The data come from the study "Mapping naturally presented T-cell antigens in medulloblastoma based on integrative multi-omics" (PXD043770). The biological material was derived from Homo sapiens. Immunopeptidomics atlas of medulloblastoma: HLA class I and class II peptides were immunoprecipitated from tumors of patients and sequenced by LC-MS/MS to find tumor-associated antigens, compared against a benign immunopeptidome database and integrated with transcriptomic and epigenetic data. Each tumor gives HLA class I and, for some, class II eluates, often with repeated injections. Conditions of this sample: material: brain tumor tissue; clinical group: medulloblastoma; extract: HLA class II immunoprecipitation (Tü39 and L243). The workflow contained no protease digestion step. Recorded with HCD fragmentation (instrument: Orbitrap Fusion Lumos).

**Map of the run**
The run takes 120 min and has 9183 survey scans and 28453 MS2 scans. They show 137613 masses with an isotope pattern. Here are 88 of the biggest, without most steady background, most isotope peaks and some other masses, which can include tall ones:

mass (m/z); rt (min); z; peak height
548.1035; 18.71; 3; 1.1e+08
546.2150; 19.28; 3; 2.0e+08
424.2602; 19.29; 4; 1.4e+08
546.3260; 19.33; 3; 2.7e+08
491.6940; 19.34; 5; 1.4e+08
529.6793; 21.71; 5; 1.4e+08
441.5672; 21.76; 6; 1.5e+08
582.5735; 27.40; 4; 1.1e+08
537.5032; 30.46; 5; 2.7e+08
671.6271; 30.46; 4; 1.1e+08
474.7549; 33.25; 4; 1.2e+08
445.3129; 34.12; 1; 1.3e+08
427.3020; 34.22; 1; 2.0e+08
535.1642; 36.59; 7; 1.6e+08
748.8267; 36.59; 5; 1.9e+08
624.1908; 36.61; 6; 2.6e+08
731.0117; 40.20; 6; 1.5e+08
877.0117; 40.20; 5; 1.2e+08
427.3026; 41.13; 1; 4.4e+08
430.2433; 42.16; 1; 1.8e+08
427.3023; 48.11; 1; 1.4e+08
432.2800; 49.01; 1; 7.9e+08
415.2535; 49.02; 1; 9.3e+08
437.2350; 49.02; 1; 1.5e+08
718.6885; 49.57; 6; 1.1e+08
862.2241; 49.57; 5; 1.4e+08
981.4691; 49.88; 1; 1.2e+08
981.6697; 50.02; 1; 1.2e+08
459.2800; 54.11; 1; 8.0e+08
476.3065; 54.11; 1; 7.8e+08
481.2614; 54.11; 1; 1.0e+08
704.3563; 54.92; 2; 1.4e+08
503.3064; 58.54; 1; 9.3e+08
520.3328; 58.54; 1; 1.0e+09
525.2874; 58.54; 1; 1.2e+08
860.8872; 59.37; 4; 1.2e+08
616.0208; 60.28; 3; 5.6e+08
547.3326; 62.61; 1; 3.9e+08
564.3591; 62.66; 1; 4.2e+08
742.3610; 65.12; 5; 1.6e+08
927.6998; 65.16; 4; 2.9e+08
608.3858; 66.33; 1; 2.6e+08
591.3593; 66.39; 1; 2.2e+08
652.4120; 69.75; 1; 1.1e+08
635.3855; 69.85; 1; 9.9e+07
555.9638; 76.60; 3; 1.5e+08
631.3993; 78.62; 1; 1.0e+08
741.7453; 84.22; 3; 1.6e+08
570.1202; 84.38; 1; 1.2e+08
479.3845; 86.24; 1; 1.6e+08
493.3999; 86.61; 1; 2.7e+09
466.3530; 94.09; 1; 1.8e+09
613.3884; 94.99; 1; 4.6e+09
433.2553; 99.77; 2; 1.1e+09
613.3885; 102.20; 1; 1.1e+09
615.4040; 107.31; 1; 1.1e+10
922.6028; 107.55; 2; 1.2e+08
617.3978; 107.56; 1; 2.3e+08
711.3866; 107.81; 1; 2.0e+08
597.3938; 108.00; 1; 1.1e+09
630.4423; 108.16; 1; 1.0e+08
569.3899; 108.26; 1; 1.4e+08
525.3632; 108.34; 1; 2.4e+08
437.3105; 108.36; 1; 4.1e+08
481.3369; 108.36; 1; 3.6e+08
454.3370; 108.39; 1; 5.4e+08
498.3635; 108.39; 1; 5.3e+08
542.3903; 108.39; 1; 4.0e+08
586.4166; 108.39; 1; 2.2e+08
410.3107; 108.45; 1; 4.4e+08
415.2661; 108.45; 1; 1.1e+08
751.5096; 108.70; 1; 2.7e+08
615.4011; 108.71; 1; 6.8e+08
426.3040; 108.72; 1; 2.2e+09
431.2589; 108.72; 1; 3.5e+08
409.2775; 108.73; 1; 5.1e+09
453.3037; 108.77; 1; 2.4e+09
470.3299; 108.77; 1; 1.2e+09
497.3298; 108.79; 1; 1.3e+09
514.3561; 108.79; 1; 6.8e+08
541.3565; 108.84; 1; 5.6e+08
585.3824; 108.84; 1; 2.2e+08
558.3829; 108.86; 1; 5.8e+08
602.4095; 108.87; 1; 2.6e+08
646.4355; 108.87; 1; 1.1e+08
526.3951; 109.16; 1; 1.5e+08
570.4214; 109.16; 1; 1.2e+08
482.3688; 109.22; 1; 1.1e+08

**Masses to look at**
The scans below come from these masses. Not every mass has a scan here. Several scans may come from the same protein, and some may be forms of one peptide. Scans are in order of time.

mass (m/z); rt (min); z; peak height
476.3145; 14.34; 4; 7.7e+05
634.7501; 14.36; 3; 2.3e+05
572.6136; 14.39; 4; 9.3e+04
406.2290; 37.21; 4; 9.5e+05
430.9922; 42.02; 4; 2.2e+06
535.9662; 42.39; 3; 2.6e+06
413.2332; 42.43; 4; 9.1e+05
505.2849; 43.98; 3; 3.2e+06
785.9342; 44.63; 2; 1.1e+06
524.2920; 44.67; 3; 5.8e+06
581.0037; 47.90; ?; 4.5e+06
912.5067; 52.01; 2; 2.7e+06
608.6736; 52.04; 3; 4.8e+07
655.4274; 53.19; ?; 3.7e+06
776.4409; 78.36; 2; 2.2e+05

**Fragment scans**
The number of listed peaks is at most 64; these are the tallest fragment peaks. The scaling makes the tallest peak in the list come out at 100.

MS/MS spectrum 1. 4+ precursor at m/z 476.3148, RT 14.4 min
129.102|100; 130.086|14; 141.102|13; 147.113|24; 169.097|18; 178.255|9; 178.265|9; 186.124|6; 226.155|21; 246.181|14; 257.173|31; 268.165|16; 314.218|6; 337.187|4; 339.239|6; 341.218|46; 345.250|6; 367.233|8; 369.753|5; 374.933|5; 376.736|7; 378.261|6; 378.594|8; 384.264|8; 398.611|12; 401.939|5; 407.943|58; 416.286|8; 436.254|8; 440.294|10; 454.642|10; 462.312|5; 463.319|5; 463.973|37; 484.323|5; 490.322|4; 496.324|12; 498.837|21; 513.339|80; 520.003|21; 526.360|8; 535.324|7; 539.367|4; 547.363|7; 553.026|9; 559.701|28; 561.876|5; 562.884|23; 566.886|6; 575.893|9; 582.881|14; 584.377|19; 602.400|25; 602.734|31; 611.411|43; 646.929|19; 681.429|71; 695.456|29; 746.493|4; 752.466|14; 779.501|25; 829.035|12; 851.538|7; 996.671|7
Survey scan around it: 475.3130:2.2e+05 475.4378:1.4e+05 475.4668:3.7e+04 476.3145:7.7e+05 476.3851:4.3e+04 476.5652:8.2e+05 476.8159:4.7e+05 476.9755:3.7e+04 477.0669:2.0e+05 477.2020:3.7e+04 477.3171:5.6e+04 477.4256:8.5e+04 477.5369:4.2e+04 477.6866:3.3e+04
Ions assigned: 147.113 y1 +K; 246.181 y2 +V; 345.250 y3 +V; 416.286 y4 +A; 513.339 y5 +P; 257.173 y5²⁺; 584.377 y6 +A; 681.429 y7 +P; 341.218 y7²⁺; 752.466 y8 +A; 376.736 y8²⁺; 851.538 y9 +V; 490.322 y10²⁺ +K; 582.881 y12²⁺ +GK; 646.929 y13²⁺ +K; 746.493 y15²⁺ +KA; 559.701 y17³⁺ +GK; 602.400 y18³⁺ +K; 226.155 b2 +PK; 539.367 b5 +GKK; 369.753 b7²⁺ +AK; 462.312 b9²⁺ +GK; 526.360 b10²⁺ +K; 575.893 b11²⁺ +V; 384.264 b11³⁺; 611.411 b12²⁺ +A; 407.943 b12³⁺; 440.294 b13³⁺ +P; 695.456 b14²⁺ +A; 463.973 b14³⁺; 496.324 b15³⁺ +P; 779.501 b16²⁺ +A; 520.003 b16³⁺; 829.035 b17²⁺ +V; 553.026 b17³⁺; 129.102 y1-H2O; 130.086 y1-NH3; 566.886 b11-H2O²⁺; 141.102 int AP-CO; 169.097 int AP; 186.124 int KG; 268.165 int VAP; 314.218 int KGK; 337.187 int APAP; 367.233 int PAVV; 436.254 int PAPAV; 535.324 int PAPAVV; 602.734 y18³⁺+i
Candidate: PKGKKAKGKKVAPAPAVVK
Confidence: 0.99
Protein: Large ribosomal subunit protein eL8 (RPL7A, P62424)

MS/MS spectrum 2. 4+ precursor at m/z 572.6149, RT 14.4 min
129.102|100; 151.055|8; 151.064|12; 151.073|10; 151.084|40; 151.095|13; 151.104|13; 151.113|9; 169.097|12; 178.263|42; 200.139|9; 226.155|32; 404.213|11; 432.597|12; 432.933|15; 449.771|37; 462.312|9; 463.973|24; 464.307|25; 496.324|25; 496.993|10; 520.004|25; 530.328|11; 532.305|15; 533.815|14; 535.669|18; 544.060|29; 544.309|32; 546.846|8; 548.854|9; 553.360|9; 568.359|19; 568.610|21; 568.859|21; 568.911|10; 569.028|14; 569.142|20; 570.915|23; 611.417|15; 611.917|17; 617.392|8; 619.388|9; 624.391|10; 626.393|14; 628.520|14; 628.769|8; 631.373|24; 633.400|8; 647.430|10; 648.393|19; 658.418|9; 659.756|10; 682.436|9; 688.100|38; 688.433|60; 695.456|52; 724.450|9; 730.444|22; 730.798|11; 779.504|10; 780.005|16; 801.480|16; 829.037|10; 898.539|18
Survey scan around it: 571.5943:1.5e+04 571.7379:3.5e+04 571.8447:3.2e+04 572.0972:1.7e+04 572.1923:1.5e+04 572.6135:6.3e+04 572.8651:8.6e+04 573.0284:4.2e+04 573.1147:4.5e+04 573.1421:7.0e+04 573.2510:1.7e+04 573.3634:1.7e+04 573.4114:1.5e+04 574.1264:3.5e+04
Compared with scan 1, this peptide measures about 385.20 Da heavier. Shared peaks include that scan's b9²⁺, b12²⁺, b14²⁺, b14³⁺, b15³⁺, b16²⁺, b16³⁺ and b17²⁺. Shifted by that mass: scan 1's y1 to 532.305 (y4 here), y2 to 631.373 (y5 here), y3 to 730.444 (y6 here), y4 to 801.480 (y7 here), y5 to 898.539 (y8 here).
Ions assigned: 404.213 y3 +KQE; 532.305 y4 +K; 631.373 y5 +V; 730.444 y6 +V; 801.480 y7 +A; 898.539 y8 +P; 449.771 y8²⁺; 533.815 y10²⁺ +PA; 626.393 y18³⁺; 688.100 y20³⁺ +GK; 730.798 y21³⁺ +K; 226.155 b2 +PK; 462.312 b9²⁺; 611.417 b12²⁺ +KVA; 695.456 b14²⁺ +PA; 463.973 b14³⁺; 496.324 b15³⁺ +P; 779.504 b16²⁺ +A; 520.004 b16³⁺; 829.037 b17²⁺ +V; 568.359 prec-NH3⁴⁺; 464.307 b14³⁺+i; 568.610 prec-NH3⁴⁺+i; 568.859 prec-NH3⁴⁺+2i; 611.917 b12²⁺+i; 688.433 y20³⁺+i; 780.005 b16²⁺+i
Candidate: PKGKKAKGKKVAPAPAVVKKQE
Confidence: 0.99
Protein: Large ribosomal subunit protein eL8 (RPL7A, P62424)

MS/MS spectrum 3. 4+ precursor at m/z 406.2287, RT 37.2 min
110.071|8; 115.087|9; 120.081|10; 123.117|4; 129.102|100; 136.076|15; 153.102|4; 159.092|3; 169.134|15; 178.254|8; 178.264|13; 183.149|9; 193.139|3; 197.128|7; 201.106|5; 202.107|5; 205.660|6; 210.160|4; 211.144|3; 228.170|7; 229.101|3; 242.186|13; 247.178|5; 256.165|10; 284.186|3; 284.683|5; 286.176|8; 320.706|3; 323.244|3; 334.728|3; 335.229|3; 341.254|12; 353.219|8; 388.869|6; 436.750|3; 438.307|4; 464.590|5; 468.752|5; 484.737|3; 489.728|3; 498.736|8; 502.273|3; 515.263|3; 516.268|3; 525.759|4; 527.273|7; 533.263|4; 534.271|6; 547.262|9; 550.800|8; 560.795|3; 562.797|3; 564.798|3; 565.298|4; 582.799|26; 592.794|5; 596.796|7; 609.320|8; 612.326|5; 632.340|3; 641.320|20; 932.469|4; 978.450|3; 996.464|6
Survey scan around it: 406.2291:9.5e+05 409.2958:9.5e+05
Ions assigned: 286.176 y3 +PVA; 353.219 y6²⁺ +KKY; 527.273 y9²⁺ +M[Oxidation]NS; 592.794 y10²⁺ +M; 641.320 y11²⁺ +P; 242.186 b2 +IK; 341.254 b3 +V; 438.307 b4 +P; 560.795 y10-CH4SO²⁺; 609.320 y11-CH4SO²⁺; 323.244 b3-H2O; 211.144 b4-NH3²⁺; 136.076 imm. Y
Candidate: IKVPMM[Oxidation]NSKKYPVA
Confidence: 0.85
Protein: Plasma protease C1 inhibitor (SERPING1, P05155)

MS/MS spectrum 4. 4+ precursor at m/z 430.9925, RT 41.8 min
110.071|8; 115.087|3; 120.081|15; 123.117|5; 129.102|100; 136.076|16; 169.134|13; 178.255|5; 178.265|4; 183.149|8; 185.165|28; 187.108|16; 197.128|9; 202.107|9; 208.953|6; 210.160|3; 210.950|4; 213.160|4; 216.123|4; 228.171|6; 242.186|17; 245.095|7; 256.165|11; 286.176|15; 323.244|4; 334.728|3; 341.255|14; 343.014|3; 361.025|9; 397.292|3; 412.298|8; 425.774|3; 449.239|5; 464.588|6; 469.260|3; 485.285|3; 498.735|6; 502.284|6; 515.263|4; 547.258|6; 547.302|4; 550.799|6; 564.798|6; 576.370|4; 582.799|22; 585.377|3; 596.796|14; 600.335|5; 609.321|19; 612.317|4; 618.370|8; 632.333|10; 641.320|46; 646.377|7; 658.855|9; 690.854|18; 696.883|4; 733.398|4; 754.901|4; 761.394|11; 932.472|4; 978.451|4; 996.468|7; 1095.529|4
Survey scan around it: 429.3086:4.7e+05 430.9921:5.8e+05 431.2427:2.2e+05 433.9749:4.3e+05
Ions assigned: 286.176 y3 +PVA; 449.239 y4 +Y; 641.320 y11²⁺; 690.854 y12²⁺ +V; 754.901 y13²⁺ +K; 213.160 b2 +VI; 341.255 b3 +K; 609.321 y11-CH4SO²⁺; 658.855 y12-CH4SO²⁺; 323.244 b3-H2O; 185.165 a2; 136.076 imm. Y
Candidate: VIKVPMM[Oxidation]NSKKYPVA
Confidence: 0.45
Lower-ranked matches: VIKVPM[Oxidation]MNSKKYPVA (0.40)
Protein: Plasma protease C1 inhibitor (SERPING1, P05155)

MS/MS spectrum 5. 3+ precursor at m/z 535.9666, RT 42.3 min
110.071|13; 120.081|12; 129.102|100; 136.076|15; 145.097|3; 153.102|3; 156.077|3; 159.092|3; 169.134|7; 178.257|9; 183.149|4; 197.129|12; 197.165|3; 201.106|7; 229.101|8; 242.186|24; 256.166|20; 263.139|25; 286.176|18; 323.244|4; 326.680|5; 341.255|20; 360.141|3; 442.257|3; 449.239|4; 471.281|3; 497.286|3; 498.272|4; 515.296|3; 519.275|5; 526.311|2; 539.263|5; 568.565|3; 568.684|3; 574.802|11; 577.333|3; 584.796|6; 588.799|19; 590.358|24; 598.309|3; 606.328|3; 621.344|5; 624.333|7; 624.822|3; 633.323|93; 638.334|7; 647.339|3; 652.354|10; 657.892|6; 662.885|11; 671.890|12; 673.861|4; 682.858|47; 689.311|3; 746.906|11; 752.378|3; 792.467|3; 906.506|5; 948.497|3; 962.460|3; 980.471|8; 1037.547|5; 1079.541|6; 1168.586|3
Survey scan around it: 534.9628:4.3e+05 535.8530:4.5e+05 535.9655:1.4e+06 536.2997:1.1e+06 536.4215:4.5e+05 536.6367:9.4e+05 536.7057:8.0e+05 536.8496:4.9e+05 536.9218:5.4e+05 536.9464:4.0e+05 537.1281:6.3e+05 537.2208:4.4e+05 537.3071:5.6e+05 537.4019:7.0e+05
Relative to scan 3, the neutral mass is about 16.01 Da lighter. The peaks in common include that scan's b2, b3 and y3. Moved by the same mass, divided by the ion's charge: that scan's y9²⁺ to 519.275, y10²⁺ to 584.796, y11²⁺ to 633.323.
Ions assigned: 286.176 y3 +PVA; 449.239 y4 +Y; 577.333 y5 +K; 792.467 y7 +SK; 906.506 y8 +N; 1037.547 y9 +M; 519.275 y9²⁺; 1168.586 y10 +M; 584.796 y10²⁺; 633.323 y11²⁺ +P; 682.858 y12²⁺ +V; 746.906 y13²⁺ +K; 498.272 y13³⁺; 242.186 b2 +IK; 341.255 b3 +V; 323.244 b3-H2O; 652.354 b11-NH3²⁺; 169.134 int VP-CO; 197.129 int VP; 201.106 int PM-CO; 229.101 int PM; 360.141 int PMM; 689.311 int PMMNSK; 136.076 imm. Y
Candidate: IKVPMMNSKKYPVA
Confidence: 0.99
Protein: Plasma protease C1 inhibitor (SERPING1, P05155)

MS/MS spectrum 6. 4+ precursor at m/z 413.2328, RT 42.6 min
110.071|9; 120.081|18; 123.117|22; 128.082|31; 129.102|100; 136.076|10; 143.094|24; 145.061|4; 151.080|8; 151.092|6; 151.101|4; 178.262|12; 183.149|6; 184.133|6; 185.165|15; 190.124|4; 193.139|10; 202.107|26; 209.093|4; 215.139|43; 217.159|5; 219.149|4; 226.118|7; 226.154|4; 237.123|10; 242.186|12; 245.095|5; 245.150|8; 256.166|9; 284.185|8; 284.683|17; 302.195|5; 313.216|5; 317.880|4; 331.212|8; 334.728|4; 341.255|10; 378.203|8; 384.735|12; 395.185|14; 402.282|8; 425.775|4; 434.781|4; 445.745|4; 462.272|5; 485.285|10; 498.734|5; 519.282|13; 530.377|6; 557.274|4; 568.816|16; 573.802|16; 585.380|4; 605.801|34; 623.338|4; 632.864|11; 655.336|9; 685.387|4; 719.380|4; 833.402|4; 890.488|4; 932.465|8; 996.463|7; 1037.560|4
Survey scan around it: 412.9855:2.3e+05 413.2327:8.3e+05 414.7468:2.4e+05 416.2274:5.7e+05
Ions assigned: 215.139 y2 +PV; 378.203 y3 +Y; 557.274 y9²⁺; 605.801 y10²⁺ +P; 655.336 y11²⁺ +V; 719.380 y12²⁺ +K; 341.255 b3 +VIK; 573.802 y10-CH4SO²⁺; 623.338 y11-CH4SO²⁺; 185.165 a2; 136.076 imm. Y
Candidate: VIKVPMM[Oxidation]NSKKYPV
Confidence: 0.50
Lower-ranked matches: VIKVPM[Oxidation]MNSKKYPV (0.40)
Protein: Plasma protease C1 inhibitor (SERPING1, P05155)

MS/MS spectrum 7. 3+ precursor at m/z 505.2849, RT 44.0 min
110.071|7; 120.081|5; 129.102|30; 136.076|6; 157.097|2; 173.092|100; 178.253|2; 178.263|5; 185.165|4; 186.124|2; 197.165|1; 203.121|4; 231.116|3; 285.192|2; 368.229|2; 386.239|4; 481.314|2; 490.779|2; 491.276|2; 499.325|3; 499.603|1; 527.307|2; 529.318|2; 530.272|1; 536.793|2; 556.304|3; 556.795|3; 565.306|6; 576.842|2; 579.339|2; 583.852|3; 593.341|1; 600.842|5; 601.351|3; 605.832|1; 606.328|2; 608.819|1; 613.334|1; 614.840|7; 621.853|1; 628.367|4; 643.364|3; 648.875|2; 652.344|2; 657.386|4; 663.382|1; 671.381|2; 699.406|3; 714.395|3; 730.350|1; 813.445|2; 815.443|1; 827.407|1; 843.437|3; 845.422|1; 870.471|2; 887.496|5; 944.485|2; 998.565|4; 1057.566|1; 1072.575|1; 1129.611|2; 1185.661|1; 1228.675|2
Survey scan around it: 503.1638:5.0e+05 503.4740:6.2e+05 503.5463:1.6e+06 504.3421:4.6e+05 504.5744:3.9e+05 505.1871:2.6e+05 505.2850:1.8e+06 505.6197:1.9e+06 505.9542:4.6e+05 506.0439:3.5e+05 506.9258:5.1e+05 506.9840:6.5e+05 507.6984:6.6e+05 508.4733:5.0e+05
Ions assigned: 173.092 y2 +PG; 815.443 y8; 157.097 b2 +GV; 285.192 b3 +K; 386.239 b4 +T; 499.325 b5 +I; 628.367 b6 +E; 699.406 b7 +A; 813.445 b8 +N; 870.471 b9 +G; 998.565 b10 +K; 1129.611 b11 +M; 565.306 b11²⁺; 1228.675 b12 +V; 614.840 b12²⁺; 671.381 b13²⁺ +I; 368.229 b4-H2O; 481.314 b5-H2O; 490.779 b10-H2O²⁺; 491.276 b10-NH3²⁺; 556.304 b11-H2O²⁺; 556.795 b11-NH3²⁺; 605.832 b12-H2O²⁺; 606.328 b12-NH3²⁺; 129.102 a2; 186.124 int GK; 203.121 int MV-CO; 231.116 int MV
Candidate: GVKTIEANGKMVIPG
Confidence: 0.99
Protein: Dihydropyrimidinase-related protein 3 (DPYSL3, Q14195)

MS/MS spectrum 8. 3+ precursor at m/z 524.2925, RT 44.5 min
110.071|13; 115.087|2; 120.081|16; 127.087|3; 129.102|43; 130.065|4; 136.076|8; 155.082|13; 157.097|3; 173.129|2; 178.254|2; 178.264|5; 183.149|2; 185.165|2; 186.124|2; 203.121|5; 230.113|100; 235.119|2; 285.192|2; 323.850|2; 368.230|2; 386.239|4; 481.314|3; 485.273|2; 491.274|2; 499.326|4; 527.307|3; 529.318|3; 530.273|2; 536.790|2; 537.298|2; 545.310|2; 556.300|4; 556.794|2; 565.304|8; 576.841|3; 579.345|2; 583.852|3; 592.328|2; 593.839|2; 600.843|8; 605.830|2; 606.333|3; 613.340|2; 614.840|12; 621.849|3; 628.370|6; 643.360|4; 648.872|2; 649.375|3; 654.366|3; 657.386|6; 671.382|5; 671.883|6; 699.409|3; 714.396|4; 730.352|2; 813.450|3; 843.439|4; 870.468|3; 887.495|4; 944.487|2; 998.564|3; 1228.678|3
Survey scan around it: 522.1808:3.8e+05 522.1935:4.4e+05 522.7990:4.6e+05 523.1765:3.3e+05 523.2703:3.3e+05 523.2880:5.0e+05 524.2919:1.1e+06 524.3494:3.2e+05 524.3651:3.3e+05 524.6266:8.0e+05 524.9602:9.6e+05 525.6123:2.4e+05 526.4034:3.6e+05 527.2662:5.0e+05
Compared with scan 7, this peptide measures about 57.02 Da heavier. The peaks in common include scan 7's b7, b8, b9, b10, b11²⁺, b12, b12²⁺ and b13²⁺. Moved by the same mass: that scan's y2 to 230.113 (y3 here).
Ions assigned: 230.113 y3 +PGG; 157.097 b2 +GV; 285.192 b3 +K; 386.239 b4 +T; 499.326 b5 +I; 628.370 b6 +E; 699.409 b7 +A; 813.450 b8 +N; 870.468 b9 +G; 998.564 b10 +K; 565.304 b11²⁺ +M; 1228.678 b12 +V; 614.840 b12²⁺; 671.382 b13²⁺ +I; 368.230 b4-H2O; 481.314 b5-H2O; 491.274 b10-NH3²⁺; 556.300 b11-H2O²⁺; 556.794 b11-NH3²⁺; 605.830 b12-H2O²⁺; 606.333 b12-NH3²⁺; 129.102 a2; 127.087 int PG-CO; 155.082 int PG; 186.124 int GK; 671.883 b13²⁺+i
Candidate: GVKTIEANGKMVIPGG
Confidence: 0.99
Protein: Dihydropyrimidinase-related protein 3 (DPYSL3, Q14195)

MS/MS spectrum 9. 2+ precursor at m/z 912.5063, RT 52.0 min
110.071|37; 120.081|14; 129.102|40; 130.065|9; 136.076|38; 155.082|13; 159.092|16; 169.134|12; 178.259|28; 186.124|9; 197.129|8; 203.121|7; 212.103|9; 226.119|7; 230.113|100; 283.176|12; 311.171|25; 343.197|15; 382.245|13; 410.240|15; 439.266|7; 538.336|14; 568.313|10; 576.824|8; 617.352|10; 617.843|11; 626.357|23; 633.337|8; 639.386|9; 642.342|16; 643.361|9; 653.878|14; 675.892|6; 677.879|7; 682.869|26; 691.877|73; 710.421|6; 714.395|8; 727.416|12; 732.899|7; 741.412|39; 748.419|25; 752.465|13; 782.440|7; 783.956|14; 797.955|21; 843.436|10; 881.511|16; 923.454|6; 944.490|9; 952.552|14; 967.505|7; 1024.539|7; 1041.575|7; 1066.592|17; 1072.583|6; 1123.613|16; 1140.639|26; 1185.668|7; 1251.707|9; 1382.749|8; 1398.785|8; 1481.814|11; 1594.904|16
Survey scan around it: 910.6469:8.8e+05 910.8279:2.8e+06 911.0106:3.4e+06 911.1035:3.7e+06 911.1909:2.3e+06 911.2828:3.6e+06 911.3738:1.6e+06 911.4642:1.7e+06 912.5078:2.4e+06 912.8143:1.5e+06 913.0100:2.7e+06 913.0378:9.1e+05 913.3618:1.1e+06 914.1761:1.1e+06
Against scan 8, the neutral mass is about 253.14 Da heavier. The peaks in common include that scan's y3. Shifted by that mass: that scan's b2 to 410.240 (b5 here), b3 to 538.336 (b6 here), b4 to 639.386 (b7 here), b5 to 752.465 (b8 here), b6 to 881.511 (b9 here).
Ions assigned: 230.113 y3 +PGG; 343.197 y4 +I; 197.129 b2 +VP; 311.171 b4 +GG; 410.240 b5 +V; 538.336 b6 +K; 639.386 b7 +T; 752.465 b8 +I; 881.511 b9 +E; 952.552 b10 +A; 1066.592 b11 +N; 1123.613 b12 +G; 1251.707 b13 +K; 626.357 b13²⁺; 1382.749 b14 +M; 691.877 b14²⁺; 1481.814 b15 +V; 741.412 b15²⁺; 1594.904 b16 +I; 797.955 b16²⁺; 212.103 y3-H2O; 748.419 y15-H2O²⁺; 617.352 b13-H2O²⁺; 617.843 b13-NH3²⁺; 682.869 b14-H2O²⁺; 732.899 b15-NH3²⁺; 169.134 a2; 283.176 a4; 382.245 a5; 155.082 int PG; 186.124 int GK; 439.266 int PGGVK
Candidate: VPGGVKTIEANGKMVIPGG
Confidence: 0.99
Protein: Dihydropyrimidinase-related protein 3 (DPYSL3, Q14195)

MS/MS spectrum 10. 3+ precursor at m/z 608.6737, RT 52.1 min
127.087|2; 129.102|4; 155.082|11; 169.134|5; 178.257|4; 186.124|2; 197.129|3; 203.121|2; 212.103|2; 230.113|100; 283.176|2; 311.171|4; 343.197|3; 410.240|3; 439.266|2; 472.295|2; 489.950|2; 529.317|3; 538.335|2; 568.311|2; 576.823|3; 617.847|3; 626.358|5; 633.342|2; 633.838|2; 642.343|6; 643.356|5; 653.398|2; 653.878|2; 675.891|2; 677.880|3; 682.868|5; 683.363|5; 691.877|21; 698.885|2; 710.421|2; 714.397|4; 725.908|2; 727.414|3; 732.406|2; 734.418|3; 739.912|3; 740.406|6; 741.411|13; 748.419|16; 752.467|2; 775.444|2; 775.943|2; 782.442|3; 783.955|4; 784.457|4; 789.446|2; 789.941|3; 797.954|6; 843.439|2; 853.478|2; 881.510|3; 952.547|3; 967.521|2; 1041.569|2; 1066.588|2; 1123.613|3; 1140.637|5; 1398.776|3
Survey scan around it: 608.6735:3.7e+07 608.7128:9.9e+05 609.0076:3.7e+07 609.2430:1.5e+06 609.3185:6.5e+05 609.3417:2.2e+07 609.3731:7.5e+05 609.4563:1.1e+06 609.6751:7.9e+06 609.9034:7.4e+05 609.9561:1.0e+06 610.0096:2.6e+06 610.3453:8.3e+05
The same neutral mass as scan 9, in a different charge state and at about the same time. The peaks in common include that scan's b11, b12, b13²⁺, b14²⁺, b15²⁺, b16²⁺, y3 and y4.
Ions assigned: 230.113 y3 +PGG; 343.197 y4 +I; 197.129 b2 +VP; 311.171 b4 +GG; 410.240 b5 +V; 538.335 b6 +K; 752.467 b8 +TI; 881.510 b9 +E; 952.547 b10 +A; 1066.588 b11 +N; 1123.613 b12 +G; 626.358 b13²⁺ +K; 691.877 b14²⁺ +M; 741.411 b15²⁺ +V; 797.954 b16²⁺ +I; 212.103 y3-H2O; 698.885 y14-H2O²⁺; 748.419 y15-H2O²⁺; 617.847 b13-NH3²⁺; 682.868 b14-H2O²⁺; 683.363 b14-NH3²⁺; 732.406 b15-H2O²⁺; 789.446 b16-NH3²⁺; 169.134 a2; 283.176 a4; 127.087 int PG-CO; 155.082 int PG; 186.124 int GK; 439.266 int PGGVK; 472.295 int KMVI; 789.941 b16-NH3²⁺+i
Candidate: VPGGVKTIEANGKMVIPGG
Confidence: 0.99
Protein: Dihydropyrimidinase-related protein 3 (DPYSL3, Q14195)

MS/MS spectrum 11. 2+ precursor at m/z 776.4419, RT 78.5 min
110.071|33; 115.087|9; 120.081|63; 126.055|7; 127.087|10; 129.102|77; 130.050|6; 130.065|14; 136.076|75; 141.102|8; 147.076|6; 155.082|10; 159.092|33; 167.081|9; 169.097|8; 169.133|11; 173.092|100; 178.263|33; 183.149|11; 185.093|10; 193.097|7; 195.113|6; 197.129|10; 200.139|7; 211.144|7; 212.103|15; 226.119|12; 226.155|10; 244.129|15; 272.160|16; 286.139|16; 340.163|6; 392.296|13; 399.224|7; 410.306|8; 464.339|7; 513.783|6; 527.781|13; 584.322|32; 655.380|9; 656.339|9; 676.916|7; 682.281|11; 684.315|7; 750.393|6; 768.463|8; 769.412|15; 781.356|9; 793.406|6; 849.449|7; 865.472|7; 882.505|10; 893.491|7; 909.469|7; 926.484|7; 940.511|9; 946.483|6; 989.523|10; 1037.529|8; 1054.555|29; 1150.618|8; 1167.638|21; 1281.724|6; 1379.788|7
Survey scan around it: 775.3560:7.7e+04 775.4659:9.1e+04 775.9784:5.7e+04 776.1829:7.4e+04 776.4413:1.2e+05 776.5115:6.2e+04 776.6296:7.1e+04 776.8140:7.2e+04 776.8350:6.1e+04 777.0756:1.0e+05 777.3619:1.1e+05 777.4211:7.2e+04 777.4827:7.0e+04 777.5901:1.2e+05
Ions assigned: 173.092 y2 +PG; 272.160 y3 +V; 286.139 b3 +DGL; 399.224 b4 +I; 655.380 b6 +KQ; 768.463 b7 +I; 940.511 b9 +GD; 1054.555 b10 +N; 527.781 b10²⁺; 1167.638 b11 +L; 584.322 b11²⁺; 1379.788 b13 +IV; 155.082 y2-H2O; 1037.529 b10-NH3; 1150.618 b11-NH3
Candidate: DGLIKQIGDNLIVPG
Confidence: 0.99
Protein: Dihydropyrimidinase-related protein 3 (DPYSL3, Q14195)

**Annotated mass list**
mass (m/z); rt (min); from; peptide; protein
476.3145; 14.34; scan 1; PKGKKAKGKKVAPAPAVVK; RPL7A
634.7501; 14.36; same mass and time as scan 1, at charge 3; PKGKKAKGKKVAPAPAVVK; RPL7A
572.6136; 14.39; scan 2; PKGKKAKGKKVAPAPAVVKKQE; RPL7A
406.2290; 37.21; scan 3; IKVPMM[Oxidation]NSKKYPVA; SERPING1
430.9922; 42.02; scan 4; VIKVPMM[Oxidation]NSKKYPVA (site uncertain); SERPING1
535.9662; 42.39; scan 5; IKVPMMNSKKYPVA; SERPING1
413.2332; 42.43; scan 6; VIKVPMM[Oxidation]NSKKYPV (site uncertain); SERPING1
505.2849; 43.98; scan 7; GVKTIEANGKMVIPG; DPYSL3
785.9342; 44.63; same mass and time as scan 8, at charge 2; GVKTIEANGKMVIPGG; DPYSL3
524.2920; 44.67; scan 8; GVKTIEANGKMVIPGG; DPYSL3
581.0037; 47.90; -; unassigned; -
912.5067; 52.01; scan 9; VPGGVKTIEANGKMVIPGG; DPYSL3
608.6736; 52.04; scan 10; VPGGVKTIEANGKMVIPGG; DPYSL3
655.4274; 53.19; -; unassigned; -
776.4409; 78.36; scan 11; DGLIKQIGDNLIVPG; DPYSL3

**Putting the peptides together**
- Scans 1 and 2: 2 peptides of Large ribosomal subunit protein eL8 (RPL7A, P62424). These scans cover residues 2-23 of its 266 residues.
- Scans 3, 4, 5 and 6: 3 peptides of Plasma protease C1 inhibitor (SERPING1, P05155). These scans cover residues 319-333 of its 500 residues.
- Scans 7, 8, 9, 10 and 11: 4 peptides of Dihydropyrimidinase-related protein 3 (DPYSL3, Q14195). These scans cover residues 39-69 of its 570 residues.